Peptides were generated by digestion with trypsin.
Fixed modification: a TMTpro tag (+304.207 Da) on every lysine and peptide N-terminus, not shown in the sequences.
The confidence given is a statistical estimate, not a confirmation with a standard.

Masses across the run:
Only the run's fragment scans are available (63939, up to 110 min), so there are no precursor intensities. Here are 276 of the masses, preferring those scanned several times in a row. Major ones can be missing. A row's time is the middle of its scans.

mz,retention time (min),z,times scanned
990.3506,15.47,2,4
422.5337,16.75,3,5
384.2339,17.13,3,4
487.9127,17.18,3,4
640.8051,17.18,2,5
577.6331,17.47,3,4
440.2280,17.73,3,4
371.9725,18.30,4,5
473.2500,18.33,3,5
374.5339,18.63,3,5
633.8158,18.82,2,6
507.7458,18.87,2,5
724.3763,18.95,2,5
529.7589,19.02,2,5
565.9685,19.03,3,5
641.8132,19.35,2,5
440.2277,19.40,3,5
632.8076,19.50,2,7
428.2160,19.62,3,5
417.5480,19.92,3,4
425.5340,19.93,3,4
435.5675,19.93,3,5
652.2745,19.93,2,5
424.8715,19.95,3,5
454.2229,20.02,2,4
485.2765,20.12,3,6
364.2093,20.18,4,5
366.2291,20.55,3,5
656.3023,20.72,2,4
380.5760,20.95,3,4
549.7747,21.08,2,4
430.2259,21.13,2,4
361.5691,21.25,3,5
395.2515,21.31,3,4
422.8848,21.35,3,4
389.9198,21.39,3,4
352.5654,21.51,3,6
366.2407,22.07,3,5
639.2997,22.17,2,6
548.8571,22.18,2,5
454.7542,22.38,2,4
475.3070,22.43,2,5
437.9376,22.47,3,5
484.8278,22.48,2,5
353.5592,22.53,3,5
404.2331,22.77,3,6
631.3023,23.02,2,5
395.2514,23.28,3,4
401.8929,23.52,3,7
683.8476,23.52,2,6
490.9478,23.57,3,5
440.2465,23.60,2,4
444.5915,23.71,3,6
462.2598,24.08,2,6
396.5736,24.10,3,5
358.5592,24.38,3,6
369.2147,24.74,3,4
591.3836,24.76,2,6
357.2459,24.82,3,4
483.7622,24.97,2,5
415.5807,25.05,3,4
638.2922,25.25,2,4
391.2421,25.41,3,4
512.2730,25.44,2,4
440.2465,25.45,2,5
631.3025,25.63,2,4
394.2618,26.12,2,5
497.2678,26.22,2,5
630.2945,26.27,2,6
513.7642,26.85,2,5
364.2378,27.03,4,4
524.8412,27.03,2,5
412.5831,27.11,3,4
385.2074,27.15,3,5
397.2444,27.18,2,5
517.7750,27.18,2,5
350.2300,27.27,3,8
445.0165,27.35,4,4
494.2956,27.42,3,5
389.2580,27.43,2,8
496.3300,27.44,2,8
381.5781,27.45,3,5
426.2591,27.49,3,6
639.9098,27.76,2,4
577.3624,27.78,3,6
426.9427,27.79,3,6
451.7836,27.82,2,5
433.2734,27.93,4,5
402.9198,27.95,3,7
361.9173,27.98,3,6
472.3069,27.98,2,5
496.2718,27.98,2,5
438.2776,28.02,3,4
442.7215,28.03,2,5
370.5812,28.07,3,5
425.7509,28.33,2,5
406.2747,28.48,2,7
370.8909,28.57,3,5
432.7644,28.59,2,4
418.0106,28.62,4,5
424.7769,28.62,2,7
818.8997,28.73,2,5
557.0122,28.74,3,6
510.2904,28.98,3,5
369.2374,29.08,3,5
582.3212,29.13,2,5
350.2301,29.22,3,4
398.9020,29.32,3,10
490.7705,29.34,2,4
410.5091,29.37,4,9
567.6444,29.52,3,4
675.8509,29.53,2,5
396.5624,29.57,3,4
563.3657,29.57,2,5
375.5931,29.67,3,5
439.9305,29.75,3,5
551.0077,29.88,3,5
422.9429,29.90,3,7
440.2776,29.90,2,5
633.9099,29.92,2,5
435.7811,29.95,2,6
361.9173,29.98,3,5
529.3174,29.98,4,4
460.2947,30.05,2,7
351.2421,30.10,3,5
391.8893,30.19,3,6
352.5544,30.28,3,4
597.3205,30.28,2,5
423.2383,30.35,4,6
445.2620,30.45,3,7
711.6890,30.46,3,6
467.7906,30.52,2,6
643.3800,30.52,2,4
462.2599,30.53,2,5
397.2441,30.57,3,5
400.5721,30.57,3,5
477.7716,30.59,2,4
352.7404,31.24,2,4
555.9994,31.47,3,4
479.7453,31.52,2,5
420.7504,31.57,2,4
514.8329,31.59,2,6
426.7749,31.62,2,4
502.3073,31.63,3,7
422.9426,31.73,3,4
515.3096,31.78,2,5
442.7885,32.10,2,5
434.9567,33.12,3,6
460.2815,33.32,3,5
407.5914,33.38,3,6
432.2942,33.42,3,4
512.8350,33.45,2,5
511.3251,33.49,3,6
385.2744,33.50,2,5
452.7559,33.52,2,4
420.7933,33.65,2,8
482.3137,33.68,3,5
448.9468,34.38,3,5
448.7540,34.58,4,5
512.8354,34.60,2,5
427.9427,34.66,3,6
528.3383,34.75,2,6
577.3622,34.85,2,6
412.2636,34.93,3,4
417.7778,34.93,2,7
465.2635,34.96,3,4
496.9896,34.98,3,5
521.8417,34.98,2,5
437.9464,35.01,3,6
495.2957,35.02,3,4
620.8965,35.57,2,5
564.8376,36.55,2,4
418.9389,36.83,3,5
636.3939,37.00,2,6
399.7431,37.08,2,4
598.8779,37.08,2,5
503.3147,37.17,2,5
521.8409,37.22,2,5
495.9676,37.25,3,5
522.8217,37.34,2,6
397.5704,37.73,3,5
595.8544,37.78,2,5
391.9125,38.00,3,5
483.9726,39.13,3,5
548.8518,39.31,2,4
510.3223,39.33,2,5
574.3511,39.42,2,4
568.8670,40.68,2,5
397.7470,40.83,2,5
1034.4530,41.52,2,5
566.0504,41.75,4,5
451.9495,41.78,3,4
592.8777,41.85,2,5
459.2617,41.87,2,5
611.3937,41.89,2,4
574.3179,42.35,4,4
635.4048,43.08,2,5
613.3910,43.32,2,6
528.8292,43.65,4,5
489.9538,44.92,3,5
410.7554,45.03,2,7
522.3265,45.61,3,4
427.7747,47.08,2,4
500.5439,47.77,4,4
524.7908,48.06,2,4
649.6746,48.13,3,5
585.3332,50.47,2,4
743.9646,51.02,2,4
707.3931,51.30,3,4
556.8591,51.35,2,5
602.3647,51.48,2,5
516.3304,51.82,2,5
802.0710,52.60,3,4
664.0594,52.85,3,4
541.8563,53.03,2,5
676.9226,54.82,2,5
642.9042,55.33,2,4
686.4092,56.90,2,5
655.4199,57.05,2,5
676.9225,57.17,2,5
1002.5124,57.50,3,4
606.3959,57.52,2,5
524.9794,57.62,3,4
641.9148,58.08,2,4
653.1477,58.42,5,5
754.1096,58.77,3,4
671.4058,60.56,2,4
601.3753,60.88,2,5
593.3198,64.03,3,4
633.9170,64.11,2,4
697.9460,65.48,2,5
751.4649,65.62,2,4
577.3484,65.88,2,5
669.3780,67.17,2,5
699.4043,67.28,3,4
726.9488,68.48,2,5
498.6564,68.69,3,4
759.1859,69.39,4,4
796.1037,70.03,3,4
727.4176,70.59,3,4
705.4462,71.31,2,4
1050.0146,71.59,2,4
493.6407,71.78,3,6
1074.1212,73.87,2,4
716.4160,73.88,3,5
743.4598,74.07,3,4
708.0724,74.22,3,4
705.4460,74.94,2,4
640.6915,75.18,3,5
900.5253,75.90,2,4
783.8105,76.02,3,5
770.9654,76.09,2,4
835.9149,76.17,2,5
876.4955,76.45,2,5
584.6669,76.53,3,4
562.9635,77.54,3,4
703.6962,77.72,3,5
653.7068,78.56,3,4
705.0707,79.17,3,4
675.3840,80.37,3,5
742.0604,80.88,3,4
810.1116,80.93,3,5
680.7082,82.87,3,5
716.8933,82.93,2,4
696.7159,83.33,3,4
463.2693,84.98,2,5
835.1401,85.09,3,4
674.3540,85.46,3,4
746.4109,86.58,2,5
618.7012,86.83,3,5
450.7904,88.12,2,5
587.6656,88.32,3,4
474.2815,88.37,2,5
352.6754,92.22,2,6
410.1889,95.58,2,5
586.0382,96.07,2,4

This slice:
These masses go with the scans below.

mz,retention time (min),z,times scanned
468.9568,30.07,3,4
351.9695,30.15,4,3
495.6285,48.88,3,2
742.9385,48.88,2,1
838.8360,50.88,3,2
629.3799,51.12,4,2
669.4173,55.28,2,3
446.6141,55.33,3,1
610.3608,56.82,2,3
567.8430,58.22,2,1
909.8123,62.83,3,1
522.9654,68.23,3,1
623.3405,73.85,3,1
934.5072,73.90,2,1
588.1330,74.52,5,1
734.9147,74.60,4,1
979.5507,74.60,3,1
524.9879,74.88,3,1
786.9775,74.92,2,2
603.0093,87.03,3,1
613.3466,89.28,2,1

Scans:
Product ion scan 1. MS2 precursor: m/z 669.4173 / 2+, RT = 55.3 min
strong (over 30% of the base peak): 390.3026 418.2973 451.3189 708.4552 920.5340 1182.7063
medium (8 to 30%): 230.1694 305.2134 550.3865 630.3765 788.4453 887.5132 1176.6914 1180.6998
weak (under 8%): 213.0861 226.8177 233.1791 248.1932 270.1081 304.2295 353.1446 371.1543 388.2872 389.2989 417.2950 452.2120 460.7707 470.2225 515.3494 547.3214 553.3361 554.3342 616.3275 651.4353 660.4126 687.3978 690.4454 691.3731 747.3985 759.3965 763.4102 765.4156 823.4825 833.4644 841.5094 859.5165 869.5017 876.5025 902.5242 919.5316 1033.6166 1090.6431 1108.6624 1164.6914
Fragment ions:
451.3189 → y(1) +K
550.3865 → y(2) +V
651.4353 → y(3) +T
708.4552 → y(4) +G
823.4825 → y(5) +D
920.5340 → y(6) +P
460.7707 → y(6)++
418.2973 → b(1) +L
515.3494 → b(2) +P
630.3765 → b(3) +D
687.3978 → b(4) +G
788.4453 → b(5) +T
887.5132 → b(6) +V
690.4454 → y(4)-H2O
902.5242 → y(6)-H2O
869.5017 → b(6)-H2O
390.3026 → a(1)
859.5165 → a(6)
660.4126 → parent-H2O++
213.0861 → internal PD
270.1081 → internal PDG
371.1543 → internal PDGT
470.2225 → internal PDGTV
305.2134 → intact tag
Rank 1: LPDGTVK [99%]

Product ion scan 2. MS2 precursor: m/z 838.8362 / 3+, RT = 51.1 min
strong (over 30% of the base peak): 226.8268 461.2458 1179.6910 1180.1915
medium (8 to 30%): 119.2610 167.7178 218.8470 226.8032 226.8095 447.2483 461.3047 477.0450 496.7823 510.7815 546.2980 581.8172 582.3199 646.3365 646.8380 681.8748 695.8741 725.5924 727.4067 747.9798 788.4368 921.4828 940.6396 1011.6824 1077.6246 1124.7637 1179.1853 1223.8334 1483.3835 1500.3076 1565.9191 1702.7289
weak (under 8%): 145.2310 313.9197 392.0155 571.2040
Fragment ions:
940.6396 → y(3) +GKK
1011.6824 → y(4) +A
1124.7637 → y(5) +I
1223.8334 → y(6) +V
747.9798 → y(9)++ +AAE
461.3047 → b(2) +GV
727.4067 → b(4) +HE
921.4828 → b(6) +GH
461.2458 → b(6)++
510.7815 → b(7)++ +V
546.2980 → b(8)++ +A
581.8172 → b(9)++ +A
646.3365 → b(10)++ +E
695.8741 → b(11)++ +V
582.3199 → b(9)++ 13C
646.8380 → b(10)++ 13C
Rank 1: GVHEGHVAAEVIAGKK [99%]

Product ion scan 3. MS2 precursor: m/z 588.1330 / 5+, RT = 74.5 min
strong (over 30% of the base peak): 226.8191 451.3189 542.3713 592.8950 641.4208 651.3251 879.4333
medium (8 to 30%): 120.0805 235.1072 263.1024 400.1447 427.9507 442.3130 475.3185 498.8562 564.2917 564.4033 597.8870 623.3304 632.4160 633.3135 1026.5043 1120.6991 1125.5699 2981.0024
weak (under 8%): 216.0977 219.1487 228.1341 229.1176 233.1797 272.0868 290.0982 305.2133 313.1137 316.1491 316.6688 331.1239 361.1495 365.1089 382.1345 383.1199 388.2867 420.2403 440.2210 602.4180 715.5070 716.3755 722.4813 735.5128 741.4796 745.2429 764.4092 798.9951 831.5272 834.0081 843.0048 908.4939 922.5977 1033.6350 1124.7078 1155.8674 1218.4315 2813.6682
Fragment ions:
451.3189 → y(1) +K
442.3130 → y(2)++ +K
498.8562 → y(3)++ +L
542.3713 → y(4)++ +S
592.8950 → y(5)++ +T
641.4208 → y(6)++ +P
427.9507 → y(6)+++
741.4796 → y(8)++ +SL
798.9951 → y(9)++ +D
420.2403 → b(1) +D
564.2917 → b(3) +GS
651.3251 → b(4) +S
764.4092 → b(5) +I
879.4333 → b(6) +D
1026.5043 → b(7) +F
1125.5699 → b(8) +V
632.4160 → y(6)-H2O++
633.3135 → b(4)-H2O
623.3304 → a(4)
216.0977 → internal QS
228.1341 → internal VQ
229.1176 → internal ID
235.1072 → internal DF-CO
263.1024 → internal DF
272.0868 → internal SDS-H2O
290.0982 → internal SDS
313.1137 → internal QSD-H2O
316.1491 → internal SID
331.1239 → internal QSD
831.5272 → internal PTSLK
120.0805 → imm(F)
305.2133 → intact tag
Rank 1: DGSSIDFVQSDSLPTSLKK [99%]

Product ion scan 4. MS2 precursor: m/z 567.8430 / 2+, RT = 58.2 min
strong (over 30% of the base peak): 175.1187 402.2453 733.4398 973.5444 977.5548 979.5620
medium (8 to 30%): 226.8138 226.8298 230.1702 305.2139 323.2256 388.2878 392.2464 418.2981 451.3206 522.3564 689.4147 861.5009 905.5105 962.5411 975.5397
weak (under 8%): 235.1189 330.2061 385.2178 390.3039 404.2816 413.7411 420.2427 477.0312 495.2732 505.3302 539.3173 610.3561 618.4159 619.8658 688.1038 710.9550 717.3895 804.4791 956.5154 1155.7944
Fragment ions:
175.1187 → y(1) +R
402.2453 → y(4) +AGV
717.3895 → y(7) +SLD
418.2981 → b(1) +L
505.3302 → b(2) +S
618.4159 → b(3) +L
733.4398 → b(4) +D
804.4791 → b(5) +A
861.5009 → b(6) +G
385.2178 → y(4)-NH3
390.3039 → a(1)
305.2139 → intact tag
Rank 1: LSLDAGVR [99%]

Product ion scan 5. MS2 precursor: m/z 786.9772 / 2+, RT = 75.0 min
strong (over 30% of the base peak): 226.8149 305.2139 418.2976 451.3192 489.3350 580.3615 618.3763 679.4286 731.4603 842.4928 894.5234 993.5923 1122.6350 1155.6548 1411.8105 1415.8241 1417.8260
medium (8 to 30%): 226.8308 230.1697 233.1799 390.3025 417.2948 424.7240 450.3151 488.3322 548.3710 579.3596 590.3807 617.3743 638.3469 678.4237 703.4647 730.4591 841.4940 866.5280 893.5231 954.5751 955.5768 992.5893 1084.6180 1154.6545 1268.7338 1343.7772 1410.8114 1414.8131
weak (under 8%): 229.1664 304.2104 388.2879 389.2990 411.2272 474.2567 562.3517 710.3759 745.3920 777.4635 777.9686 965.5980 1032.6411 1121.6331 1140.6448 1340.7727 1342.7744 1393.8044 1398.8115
Fragment ions:
451.3192 → y(1) +K
580.3615 → y(2) +E
679.4286 → y(3) +V
842.4928 → y(4) +Y
955.5768 → y(5) +L
1084.6180 → y(6) +E
1155.6548 → y(7) +A
418.2976 → b(1) +L
489.3350 → b(2) +A
618.3763 → b(3) +E
731.4603 → b(4) +L
894.5234 → b(5) +Y
993.5923 → b(6) +V
1122.6350 → b(7) +E
562.3517 → y(2)-H2O
390.3025 → a(1)
590.3807 → a(3)
703.4647 → a(4)
866.5280 → a(5)
965.5980 → a(6)
777.9686 → parent-H2O++
305.2139 → intact tag
Rank 1: LAELYVEK [99%]

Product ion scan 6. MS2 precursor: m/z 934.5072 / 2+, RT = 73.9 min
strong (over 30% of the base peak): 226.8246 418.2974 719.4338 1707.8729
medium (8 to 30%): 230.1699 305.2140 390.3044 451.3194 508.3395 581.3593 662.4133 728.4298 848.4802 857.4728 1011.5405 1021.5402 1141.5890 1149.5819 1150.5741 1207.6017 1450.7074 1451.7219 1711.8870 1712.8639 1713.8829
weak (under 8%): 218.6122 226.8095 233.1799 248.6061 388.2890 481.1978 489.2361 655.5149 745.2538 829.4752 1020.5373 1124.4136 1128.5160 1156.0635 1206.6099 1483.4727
Fragment ions:
451.3194 → y(1) +K
508.3395 → y(2) +G
662.4133 → y(4) +PG
719.4338 → y(5) +G
848.4802 → y(6) +E
1011.5405 → y(7) +Y
1450.7074 → y(10) +YFE
418.2974 → b(1) +I
581.3593 → b(2) +Y
728.4298 → b(3) +F
857.4728 → b(4) +E
1020.5373 → b(5) +Y
1149.5819 → b(6) +E
1206.6099 → b(7) +G
390.3044 → a(1)
829.4752 → a(4)
305.2140 → intact tag
1451.7219 → y(10) 13C
Rank 1: IYFEYEGPGGK [99%]

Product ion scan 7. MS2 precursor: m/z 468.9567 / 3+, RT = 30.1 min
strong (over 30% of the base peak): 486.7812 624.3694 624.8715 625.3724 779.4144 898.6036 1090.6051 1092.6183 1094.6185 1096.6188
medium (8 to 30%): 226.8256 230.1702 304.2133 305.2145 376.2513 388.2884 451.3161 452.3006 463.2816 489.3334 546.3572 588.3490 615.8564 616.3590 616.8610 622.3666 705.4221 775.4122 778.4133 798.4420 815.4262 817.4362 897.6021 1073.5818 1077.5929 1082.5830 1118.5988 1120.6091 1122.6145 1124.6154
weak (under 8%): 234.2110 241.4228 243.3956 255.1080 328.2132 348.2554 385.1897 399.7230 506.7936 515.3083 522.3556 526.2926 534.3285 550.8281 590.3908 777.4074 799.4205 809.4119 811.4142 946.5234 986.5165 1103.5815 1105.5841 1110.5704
Fragment ions:
451.3161 → y(1) +K
304.2133 → y(2)++ +R
515.3083 → y(6)++
376.2513 → b(1) +A
489.3334 → b(2) +L
546.3572 → b(3) +G
798.4420 → b(5) +HD
399.7230 → b(5)++
590.3908 → y(2)-NH3
705.4221 → y(3)-NH3
506.7936 → y(6)-NH3++
348.2554 → a(1)
463.2816 → parent-NH3+++
305.2145 → intact tag
Rank 1: ALGHDRK [90%]

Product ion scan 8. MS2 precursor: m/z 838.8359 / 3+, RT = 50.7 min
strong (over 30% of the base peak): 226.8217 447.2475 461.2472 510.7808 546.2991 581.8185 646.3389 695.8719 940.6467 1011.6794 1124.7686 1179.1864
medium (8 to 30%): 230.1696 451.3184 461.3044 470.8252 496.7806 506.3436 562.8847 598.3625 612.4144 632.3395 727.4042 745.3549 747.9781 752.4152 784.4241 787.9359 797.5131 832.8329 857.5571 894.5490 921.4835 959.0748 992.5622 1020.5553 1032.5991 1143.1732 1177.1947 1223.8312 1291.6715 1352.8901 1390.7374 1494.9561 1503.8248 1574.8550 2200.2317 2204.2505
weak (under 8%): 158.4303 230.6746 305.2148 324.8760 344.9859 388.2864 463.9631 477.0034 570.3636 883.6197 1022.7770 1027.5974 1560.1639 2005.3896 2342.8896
The same precursor as scan 2 and at about the same time. The peaks in common include scan 2's b(9)++, b(10)++, b(11)++, y(3), y(4), y(5), y(6) and y(9)++.
Fragment ions:
451.3184 → y(1) +K
883.6197 → y(2) +K
940.6467 → y(3) +G
470.8252 → y(3)++
1011.6794 → y(4) +A
506.3436 → y(4)++
1124.7686 → y(5) +I
562.8847 → y(5)++
1223.8312 → y(6) +V
612.4144 → y(6)++
1494.9561 → y(9) +AAE
747.9781 → y(9)++
797.5131 → y(10)++ +V
894.5490 → y(12)++ +GH
959.0748 → y(13)++ +E
1027.5974 → y(14)++ +H
461.3044 → b(2) +GV
598.3625 → b(3) +H
727.4042 → b(4) +E
784.4241 → b(5) +G
921.4835 → b(6) +H
461.2472 → b(6)++
1020.5553 → b(7) +V
510.7808 → b(7)++
546.2991 → b(8)++ +A
581.8185 → b(9)++ +A
1291.6715 → b(10) +E
646.3389 → b(10)++
1390.7374 → b(11) +V
695.8719 → b(11)++
1503.8248 → b(12) +I
752.4152 → b(12)++
1574.8550 → b(13) +A
787.9359 → b(13)++
1032.5991 → b(15)++ +GK
570.3636 → a(3)
992.5622 → a(7)
832.8329 → parent-H2O+++
305.2148 → intact tag
Rank 1: GVHEGHVAAEVIAGKK [99%]

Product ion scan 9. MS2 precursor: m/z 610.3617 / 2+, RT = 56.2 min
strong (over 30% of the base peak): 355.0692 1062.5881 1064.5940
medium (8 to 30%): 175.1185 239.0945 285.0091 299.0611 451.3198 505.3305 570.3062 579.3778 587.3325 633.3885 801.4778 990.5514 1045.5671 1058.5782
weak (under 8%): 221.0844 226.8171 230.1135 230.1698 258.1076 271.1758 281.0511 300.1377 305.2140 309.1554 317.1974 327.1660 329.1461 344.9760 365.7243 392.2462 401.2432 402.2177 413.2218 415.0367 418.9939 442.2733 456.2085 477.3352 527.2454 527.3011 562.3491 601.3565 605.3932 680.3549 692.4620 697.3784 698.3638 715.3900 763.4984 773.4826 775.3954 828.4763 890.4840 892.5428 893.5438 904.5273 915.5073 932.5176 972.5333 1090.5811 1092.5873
Fragment ions:
175.1185 → y(1) +R
587.3325 → y(5)
715.3900 → y(6) +Q
828.4763 → y(7) +I
392.2462 → b(1) +S
505.3305 → b(2) +I
633.3885 → b(3) +Q
801.4778 → b(5) +PA
932.5176 → b(6) +M
271.1758 → y(2)-NH3
402.2177 → y(3)-NH3
570.3062 → y(5)-NH3
698.3638 → y(6)-NH3
477.3352 → a(2)
605.3932 → a(3)
773.4826 → a(5)
904.5273 → a(6)
601.3565 → parent-H2O++
300.1377 → internal PAM
413.2218 → internal PAML
305.2140 → intact tag
Rank 1: SIQPAMLR [99%]

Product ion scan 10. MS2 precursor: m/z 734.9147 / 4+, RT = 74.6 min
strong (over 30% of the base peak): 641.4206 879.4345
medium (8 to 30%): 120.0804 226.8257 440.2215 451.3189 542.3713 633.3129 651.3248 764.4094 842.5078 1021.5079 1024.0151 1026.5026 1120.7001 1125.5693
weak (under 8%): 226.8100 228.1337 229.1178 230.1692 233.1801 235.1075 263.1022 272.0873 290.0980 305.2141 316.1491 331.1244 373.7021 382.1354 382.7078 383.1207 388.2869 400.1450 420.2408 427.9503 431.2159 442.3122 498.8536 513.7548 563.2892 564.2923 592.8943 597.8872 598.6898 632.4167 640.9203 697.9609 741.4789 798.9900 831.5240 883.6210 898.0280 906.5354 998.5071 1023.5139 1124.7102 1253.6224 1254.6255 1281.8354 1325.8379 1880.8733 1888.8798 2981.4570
The same neutral mass as scan 3, at another charge and at about the same time. Shared peaks include that scan's y(2)++, y(3)++, y(4)++, y(5)++, y(6)++, y(6)+++, y(8)++ and y(9)++.
Fragment ions:
451.3189 → y(1) +K
883.6210 → y(2) +K
442.3122 → y(2)++
498.8536 → y(3)++ +L
542.3713 → y(4)++ +S
592.8943 → y(5)++ +T
1281.8354 → y(6) +P
641.4206 → y(6)++
427.9503 → y(6)+++
697.9609 → y(7)++ +L
741.4789 → y(8)++ +S
798.9900 → y(9)++ +D
842.5078 → y(10)++ +S
906.5354 → y(11)++ +Q
420.2408 → b(1) +D
564.2923 → b(3) +GS
651.3248 → b(4) +S
764.4094 → b(5) +I
879.4345 → b(6) +D
1026.5026 → b(7) +F
1125.5693 → b(8) +V
1253.6224 → b(9) +Q
632.4167 → y(6)-H2O++
898.0280 → y(11)-NH3++
633.3129 → b(4)-H2O
998.5071 → a(7)
228.1337 → internal VQ
229.1178 → internal ID
235.1075 → internal DF-CO
263.1022 → internal DF
272.0873 → internal SDS-H2O
290.0980 → internal SDS
316.1491 → internal SID
331.1244 → internal QSD
831.5240 → internal PTSLK
120.0804 → imm(F)
305.2141 → intact tag
1254.6255 → b(9) 13C
Rank 1: DGSSIDFVQSDSLPTSLKK [99%]

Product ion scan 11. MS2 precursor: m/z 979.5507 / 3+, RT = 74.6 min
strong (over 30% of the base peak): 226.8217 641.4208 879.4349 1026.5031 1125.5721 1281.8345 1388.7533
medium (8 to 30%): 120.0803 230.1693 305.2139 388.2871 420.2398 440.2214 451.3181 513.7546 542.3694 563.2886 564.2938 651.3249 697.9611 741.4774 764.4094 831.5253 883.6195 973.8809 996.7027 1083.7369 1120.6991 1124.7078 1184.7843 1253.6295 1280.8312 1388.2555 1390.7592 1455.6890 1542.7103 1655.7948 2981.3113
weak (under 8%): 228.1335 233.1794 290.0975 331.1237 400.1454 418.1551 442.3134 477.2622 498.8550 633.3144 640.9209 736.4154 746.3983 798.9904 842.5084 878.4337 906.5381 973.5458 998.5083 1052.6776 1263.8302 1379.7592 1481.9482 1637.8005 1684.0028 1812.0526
Same neutral mass as scan 10, in a different charge state and at about the same time. The peaks in common include that scan's y(4)++, y(6), y(6)++, y(7)++, y(8)++, y(9)++, y(10)++ and y(11)++.
Fragment ions:
451.3181 → y(1) +K
883.6195 → y(2) +K
442.3134 → y(2)++
996.7027 → y(3) +L
498.8550 → y(3)++
1083.7369 → y(4) +S
542.3694 → y(4)++
1184.7843 → y(5) +T
1281.8345 → y(6) +P
641.4208 → y(6)++
697.9611 → y(7)++ +L
1481.9482 → y(8) +S
741.4774 → y(8)++
798.9904 → y(9)++ +D
1684.0028 → y(10) +S
842.5084 → y(10)++
1812.0526 → y(11) +Q
906.5381 → y(11)++
420.2398 → b(1) +D
477.2622 → b(2) +G
564.2938 → b(3) +S
651.3249 → b(4) +S
764.4094 → b(5) +I
879.4349 → b(6) +D
1026.5031 → b(7) +F
1125.5721 → b(8) +V
1253.6295 → b(9) +Q
1455.6890 → b(11) +SD
1542.7103 → b(12) +S
1655.7948 → b(13) +L
1263.8302 → y(6)-H2O
633.3144 → b(4)-H2O
746.3983 → b(5)-H2O
1637.8005 → b(13)-H2O
736.4154 → a(5)
998.5083 → a(7)
973.5458 → parent-H2O+++
973.8809 → parent-NH3+++
228.1335 → internal VQ
290.0975 → internal SDS
331.1237 → internal QSD
418.1551 → internal QSDS
831.5253 → internal PTSLK
120.0803 → imm(F)
305.2139 → intact tag
Rank 1: DGSSIDFVQSDSLPTSLKK [99%]

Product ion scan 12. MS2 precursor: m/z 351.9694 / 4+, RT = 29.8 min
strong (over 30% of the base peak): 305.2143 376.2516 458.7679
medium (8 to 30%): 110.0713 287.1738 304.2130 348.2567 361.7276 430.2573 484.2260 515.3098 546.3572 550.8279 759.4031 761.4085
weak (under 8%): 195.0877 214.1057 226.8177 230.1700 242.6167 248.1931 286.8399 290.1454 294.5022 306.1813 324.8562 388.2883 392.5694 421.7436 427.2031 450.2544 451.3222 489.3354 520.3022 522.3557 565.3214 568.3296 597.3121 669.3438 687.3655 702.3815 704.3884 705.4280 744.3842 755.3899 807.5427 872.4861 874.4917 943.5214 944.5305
Same neutral mass as scan 7, at another charge and at about the same time. Shared peaks include scan 7's b(1), b(2), b(3), y(1), y(2)++ and y(6)++.
Fragment ions:
451.3222 → y(1) +K
304.2130 → y(2)++ +R
361.7276 → y(3)++ +D
430.2573 → y(4)++ +H
287.1738 → y(4)+++
458.7679 → y(5)++ +G
306.1813 → y(5)+++
515.3098 → y(6)++ +L
376.2516 → b(1) +A
489.3354 → b(2) +L
546.3572 → b(3) +G
705.4280 → y(3)-NH3
421.7436 → y(4)-NH3++
450.2544 → y(5)-NH3++
348.2567 → a(1)
195.0877 → internal GH
110.0713 → imm(H)
305.2143 → intact tag
Rank 1: ALGHDRK [99%]

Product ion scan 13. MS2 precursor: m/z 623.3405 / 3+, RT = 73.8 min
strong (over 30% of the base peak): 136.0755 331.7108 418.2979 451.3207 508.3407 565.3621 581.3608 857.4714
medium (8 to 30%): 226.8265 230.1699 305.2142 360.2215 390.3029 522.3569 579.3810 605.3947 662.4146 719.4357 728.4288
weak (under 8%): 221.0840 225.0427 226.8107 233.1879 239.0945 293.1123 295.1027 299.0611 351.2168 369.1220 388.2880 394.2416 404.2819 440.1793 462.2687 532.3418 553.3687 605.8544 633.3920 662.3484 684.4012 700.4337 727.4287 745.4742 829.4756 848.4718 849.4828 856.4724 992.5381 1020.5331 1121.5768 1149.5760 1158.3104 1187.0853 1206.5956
Same neutral mass as scan 6, in a different charge state and at about the same time. Shared peaks include scan 6's b(5), b(6), b(7), y(1), y(2), y(4), y(5) and y(6).
Fragment ions:
451.3207 → y(1) +K
508.3407 → y(2) +G
565.3621 → y(3) +G
662.4146 → y(4) +P
331.7108 → y(4)++
719.4357 → y(5) +G
360.2215 → y(5)++
848.4718 → y(6) +E
418.2979 → b(1) +I
581.3608 → b(2) +Y
728.4288 → b(3) +F
857.4714 → b(4) +E
1020.5331 → b(5) +Y
1149.5760 → b(6) +E
1206.5956 → b(7) +G
390.3029 → a(1)
553.3687 → a(2)
700.4337 → a(3)
829.4756 → a(4)
992.5381 → a(5)
1121.5768 → a(6)
293.1123 → internal EY
440.1793 → internal YFE
136.0755 → imm(Y)
305.2142 → intact tag
849.4828 → y(6) 13C
Rank 1: IYFEYEGPGGK [99%]

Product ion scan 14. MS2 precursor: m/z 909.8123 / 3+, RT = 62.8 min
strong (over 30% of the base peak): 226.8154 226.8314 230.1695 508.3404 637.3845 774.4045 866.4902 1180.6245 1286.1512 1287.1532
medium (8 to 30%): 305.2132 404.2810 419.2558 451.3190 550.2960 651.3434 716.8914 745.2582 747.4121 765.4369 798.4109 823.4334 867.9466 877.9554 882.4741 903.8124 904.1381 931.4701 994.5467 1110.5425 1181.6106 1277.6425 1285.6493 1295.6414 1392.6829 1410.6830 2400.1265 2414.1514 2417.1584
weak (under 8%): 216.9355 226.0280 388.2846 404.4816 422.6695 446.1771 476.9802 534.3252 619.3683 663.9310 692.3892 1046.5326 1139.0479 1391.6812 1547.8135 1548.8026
Fragment ions:
451.3190 → y(1) +K
508.3404 → y(2) +G
637.3845 → y(3) +E
765.4369 → y(4) +Q
866.4902 → y(5) +T
994.5467 → y(6) +Q
1180.6245 → y(7) +W
1295.6414 → y(8) +D
1410.6830 → y(9) +D
419.2558 → b(1) +N
550.2960 → b(2) +M
651.3434 → b(3) +T
798.4109 → b(4) +F
716.8914 → b(7)++ +SKD
1547.8135 → b(8) +D
774.4045 → b(8)++
931.4701 → b(10)++ +WQ
1110.5425 → b(13)++ +TQE
1139.0479 → b(14)++ +G
619.3683 → y(3)-H2O
1277.6425 → y(8)-H2O
1392.6829 → y(9)-H2O
903.8124 → parent-H2O+++
904.1381 → parent-NH3+++
305.2132 → intact tag
Rank 1: NMTFSKDDWQTQEGK [99%]

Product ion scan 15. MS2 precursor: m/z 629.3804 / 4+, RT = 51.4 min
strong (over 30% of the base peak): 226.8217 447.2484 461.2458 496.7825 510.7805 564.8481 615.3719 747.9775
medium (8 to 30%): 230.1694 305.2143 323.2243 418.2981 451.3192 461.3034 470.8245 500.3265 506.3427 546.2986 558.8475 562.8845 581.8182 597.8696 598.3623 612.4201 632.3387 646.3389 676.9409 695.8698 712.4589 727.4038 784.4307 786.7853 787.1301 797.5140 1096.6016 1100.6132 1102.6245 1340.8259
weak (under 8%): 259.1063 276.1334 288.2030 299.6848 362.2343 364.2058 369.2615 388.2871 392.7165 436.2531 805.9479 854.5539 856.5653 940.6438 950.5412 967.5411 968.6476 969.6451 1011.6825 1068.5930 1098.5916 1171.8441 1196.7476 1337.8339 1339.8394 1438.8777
Same neutral mass as scan 2, in a different charge state and at about the same time. Recurring here: scan 2's b(7)++, b(8)++, b(9)++, b(10)++, b(11)++, y(3), y(4) and y(9)++.
Fragment ions:
451.3192 → y(1) +K
940.6438 → y(3) +GK
470.8245 → y(3)++
1011.6825 → y(4) +A
506.3427 → y(4)++
562.8845 → y(5)++ +I
612.4201 → y(6)++ +V
676.9409 → y(7)++ +E
712.4589 → y(8)++ +A
747.9775 → y(9)++ +A
797.5140 → y(10)++ +V
362.2343 → b(1) +G
461.3034 → b(2) +V
598.3623 → b(3) +H
299.6848 → b(3)++
727.4038 → b(4) +E
364.2058 → b(4)++
784.4307 → b(5) +G
392.7165 → b(5)++
461.2458 → b(6)++ +H
510.7805 → b(7)++ +V
546.2986 → b(8)++ +A
581.8182 → b(9)++ +A
646.3389 → b(10)++ +E
695.8698 → b(11)++ +V
305.2143 → intact tag
Rank 1: GVHEGHVAAEVIAGKK [99%]

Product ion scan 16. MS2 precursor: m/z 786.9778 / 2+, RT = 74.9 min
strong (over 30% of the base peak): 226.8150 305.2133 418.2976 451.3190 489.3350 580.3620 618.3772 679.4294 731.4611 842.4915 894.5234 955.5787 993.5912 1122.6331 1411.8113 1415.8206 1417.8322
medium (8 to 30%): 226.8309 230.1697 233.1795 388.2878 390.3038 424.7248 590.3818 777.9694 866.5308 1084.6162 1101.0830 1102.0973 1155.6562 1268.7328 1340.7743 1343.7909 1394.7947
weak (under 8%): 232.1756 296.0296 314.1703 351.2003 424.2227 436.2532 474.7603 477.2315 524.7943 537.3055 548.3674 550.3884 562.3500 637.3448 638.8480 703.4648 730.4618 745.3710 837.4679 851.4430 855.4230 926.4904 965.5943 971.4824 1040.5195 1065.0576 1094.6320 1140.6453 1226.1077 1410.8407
Same precursor as scan 5 and at about the same time. Shared peaks include that scan's b(7), y(1), y(2), y(3), y(4), y(5), y(6) and y(7).
Fragment ions:
451.3190 → y(1) +K
580.3620 → y(2) +E
679.4294 → y(3) +V
842.4915 → y(4) +Y
955.5787 → y(5) +L
1084.6162 → y(6) +E
1155.6562 → y(7) +A
418.2976 → b(1) +L
489.3350 → b(2) +A
618.3772 → b(3) +E
731.4611 → b(4) +L
894.5234 → b(5) +Y
993.5912 → b(6) +V
1122.6331 → b(7) +E
562.3500 → y(2)-H2O
390.3038 → a(1)
590.3818 → a(3)
703.4648 → a(4)
866.5308 → a(5)
965.5943 → a(6)
1094.6320 → a(7)
777.9694 → parent-H2O++
314.1703 → internal AEL
477.2315 → internal AELY
305.2133 → intact tag
Rank 1: LAELYVEK [99%]

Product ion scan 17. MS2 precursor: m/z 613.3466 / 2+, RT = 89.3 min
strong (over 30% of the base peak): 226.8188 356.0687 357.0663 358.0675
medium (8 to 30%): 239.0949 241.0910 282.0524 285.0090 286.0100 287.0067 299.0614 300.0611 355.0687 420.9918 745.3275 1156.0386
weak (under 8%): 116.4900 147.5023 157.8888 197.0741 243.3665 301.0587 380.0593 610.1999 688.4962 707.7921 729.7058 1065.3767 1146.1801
Fragment ions: -
Rank 1: unidentified

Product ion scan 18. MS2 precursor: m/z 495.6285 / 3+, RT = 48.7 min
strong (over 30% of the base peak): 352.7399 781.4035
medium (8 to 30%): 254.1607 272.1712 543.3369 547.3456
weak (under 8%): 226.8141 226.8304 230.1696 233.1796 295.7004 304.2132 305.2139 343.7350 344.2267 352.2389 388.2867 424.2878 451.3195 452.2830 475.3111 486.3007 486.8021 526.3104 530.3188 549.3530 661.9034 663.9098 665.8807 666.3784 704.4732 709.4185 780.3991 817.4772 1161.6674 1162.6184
Fragment ions:
451.3195 → y(1) +K
304.2132 → y(2)++ +R
704.4732 → y(3) +P
352.7399 → y(3)++
452.2830 → b(1) +F
666.3784 → b(3) +VD
781.4035 → b(4) +D
295.7004 → y(2)-NH3++
344.2267 → y(3)-NH3++
424.2878 → a(1)
254.1607 → internal PR
305.2139 → intact tag
Rank 1: FVDDPRK [95%]

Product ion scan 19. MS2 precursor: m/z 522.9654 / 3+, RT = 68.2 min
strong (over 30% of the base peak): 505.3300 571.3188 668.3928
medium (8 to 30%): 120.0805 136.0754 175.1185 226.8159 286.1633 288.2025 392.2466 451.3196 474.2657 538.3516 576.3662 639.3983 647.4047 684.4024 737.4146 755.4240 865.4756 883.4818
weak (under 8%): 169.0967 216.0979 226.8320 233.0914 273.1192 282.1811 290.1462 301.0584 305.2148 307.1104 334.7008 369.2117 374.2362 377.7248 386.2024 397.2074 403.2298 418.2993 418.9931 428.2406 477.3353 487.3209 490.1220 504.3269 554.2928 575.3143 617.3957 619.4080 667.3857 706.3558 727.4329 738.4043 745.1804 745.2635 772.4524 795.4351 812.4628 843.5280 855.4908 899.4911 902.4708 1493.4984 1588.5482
Fragment ions:
175.1185 → y(1) +R
290.1462 → y(2) +D
403.2298 → y(3) +I
474.2657 → y(4) +A
571.3188 → y(5) +P
286.1633 → y(5)++
684.4024 → y(6) +L
812.4628 → y(7) +Q
899.4911 → y(8) +S
392.2466 → b(1) +S
505.3300 → b(2) +L
668.3928 → b(3) +Y
755.4240 → b(4) +S
883.4818 → b(5) +Q
273.1192 → y(2)-NH3
386.2024 → y(3)-NH3
554.2928 → y(5)-NH3
795.4351 → y(7)-NH3
487.3209 → b(2)-H2O
737.4146 → b(4)-H2O
865.4756 → b(5)-H2O
477.3353 → a(2)
727.4329 → a(4)
855.4908 → a(5)
169.0967 → internal PA
216.0979 → internal SQ
282.1811 → internal LPA
397.2074 → internal PAID
136.0754 → imm(Y)
305.2148 → intact tag
Rank 1: SLYSQLPAIDR [99%]

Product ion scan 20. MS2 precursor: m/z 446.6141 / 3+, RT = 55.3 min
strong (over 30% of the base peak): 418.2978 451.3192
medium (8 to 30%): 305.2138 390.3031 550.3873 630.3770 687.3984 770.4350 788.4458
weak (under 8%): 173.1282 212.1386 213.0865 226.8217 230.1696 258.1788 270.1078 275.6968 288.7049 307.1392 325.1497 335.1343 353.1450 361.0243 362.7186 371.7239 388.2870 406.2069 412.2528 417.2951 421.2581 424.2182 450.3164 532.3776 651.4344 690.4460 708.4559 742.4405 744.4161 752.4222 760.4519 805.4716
The same neutral mass as scan 1, at another charge and at about the same time. The peaks in common include scan 1's b(1), b(3), b(4), b(5), y(1), y(2), y(3) and y(4).
Fragment ions:
451.3192 → y(1) +K
550.3873 → y(2) +V
275.6968 → y(2)++
651.4344 → y(3) +T
708.4559 → y(4) +G
418.2978 → b(1) +L
630.3770 → b(3) +PD
687.3984 → b(4) +G
788.4458 → b(5) +T
532.3776 → y(2)-H2O
690.4460 → y(4)-H2O
805.4716 → y(5)-H2O
770.4350 → b(5)-H2O
390.3031 → a(1)
760.4519 → a(5)
213.0865 → internal PD
270.1078 → internal PDG
305.2138 → intact tag
Rank 1: LPDGTVK [99%]

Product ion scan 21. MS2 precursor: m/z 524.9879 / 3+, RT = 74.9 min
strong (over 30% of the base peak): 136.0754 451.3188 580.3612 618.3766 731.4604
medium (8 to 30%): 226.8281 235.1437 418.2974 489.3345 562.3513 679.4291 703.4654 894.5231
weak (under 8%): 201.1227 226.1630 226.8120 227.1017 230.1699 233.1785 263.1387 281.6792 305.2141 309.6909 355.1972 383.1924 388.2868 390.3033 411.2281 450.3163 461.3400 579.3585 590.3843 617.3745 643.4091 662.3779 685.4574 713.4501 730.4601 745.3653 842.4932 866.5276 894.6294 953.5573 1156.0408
The same neutral mass as scan 16, in a different charge state and at about the same time. The peaks in common include scan 16's b(2), b(3), b(4), b(5), y(1), y(2), y(3) and y(4).
Fragment ions:
451.3188 → y(1) +K
226.1630 → y(1)++
580.3612 → y(2) +E
679.4291 → y(3) +V
842.4932 → y(4) +Y
418.2974 → b(1) +L
489.3345 → b(2) +A
618.3766 → b(3) +E
731.4604 → b(4) +L
894.5231 → b(5) +Y
562.3513 → y(2)-H2O
281.6792 → y(2)-H2O++
713.4501 → b(4)-H2O
390.3033 → a(1)
461.3400 → a(2)
590.3843 → a(3)
703.4654 → a(4)
866.5276 → a(5)
235.1437 → internal YV-CO
263.1387 → internal YV
136.0754 → imm(Y)
305.2141 → intact tag
Rank 1: LAELYVEK [99%]

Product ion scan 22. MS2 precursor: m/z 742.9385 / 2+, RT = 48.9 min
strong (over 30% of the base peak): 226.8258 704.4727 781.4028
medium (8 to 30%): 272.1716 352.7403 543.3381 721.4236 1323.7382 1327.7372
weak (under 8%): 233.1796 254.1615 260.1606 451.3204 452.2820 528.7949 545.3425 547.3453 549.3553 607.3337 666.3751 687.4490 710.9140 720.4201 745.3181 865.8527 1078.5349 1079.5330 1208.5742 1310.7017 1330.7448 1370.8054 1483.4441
Same neutral mass as scan 18, at another charge and at about the same time. Recurring here: that scan's b(1), b(3), b(4), y(1) and y(3).
Fragment ions:
451.3204 → y(1) +K
704.4727 → y(3) +PR
452.2820 → b(1) +F
666.3751 → b(3) +VD
781.4028 → b(4) +D
687.4490 → y(3)-NH3
254.1615 → internal PR
Rank 1: FVDDPRK [75%]

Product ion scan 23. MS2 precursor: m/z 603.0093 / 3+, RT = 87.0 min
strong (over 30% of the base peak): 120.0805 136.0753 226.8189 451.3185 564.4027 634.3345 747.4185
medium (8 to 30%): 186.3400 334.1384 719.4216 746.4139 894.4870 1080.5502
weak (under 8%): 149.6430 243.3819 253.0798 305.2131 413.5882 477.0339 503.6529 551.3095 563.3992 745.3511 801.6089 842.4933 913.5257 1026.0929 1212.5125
Fragment ions:
451.3185 → y(1) +K
564.4027 → y(2) +I
842.4933 → y(4) +DY
913.5257 → y(5) +A
634.3345 → b(3) +VDD
747.4185 → b(4) +L
894.4870 → b(5) +F
1080.5502 → b(7) +AD
719.4216 → a(4)
334.1384 → internal FAD
120.0805 → imm(F)
136.0753 → imm(Y)
305.2131 → intact tag
Rank 1: VDDLFADYIK [99%]

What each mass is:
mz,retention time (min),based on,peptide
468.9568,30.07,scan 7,ALGHDRK
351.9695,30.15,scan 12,ALGHDRK
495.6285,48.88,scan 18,FVDDPRK
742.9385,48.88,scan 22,FVDDPRK (uncertain)
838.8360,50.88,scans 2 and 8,GVHEGHVAAEVIAGKK
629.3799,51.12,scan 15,GVHEGHVAAEVIAGKK
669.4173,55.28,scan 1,LPDGTVK
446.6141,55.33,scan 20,LPDGTVK
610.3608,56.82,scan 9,SIQPAMLR
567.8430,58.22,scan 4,LSLDAGVR
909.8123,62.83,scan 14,NMTFSKDDWQTQEGK
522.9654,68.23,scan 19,SLYSQLPAIDR
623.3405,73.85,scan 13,IYFEYEGPGGK
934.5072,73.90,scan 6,IYFEYEGPGGK
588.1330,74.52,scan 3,DGSSIDFVQSDSLPTSLKK
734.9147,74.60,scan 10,DGSSIDFVQSDSLPTSLKK
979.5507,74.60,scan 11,DGSSIDFVQSDSLPTSLKK
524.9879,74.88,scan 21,LAELYVEK
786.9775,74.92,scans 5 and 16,LAELYVEK
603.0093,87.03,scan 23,VDDLFADYIK
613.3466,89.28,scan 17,no label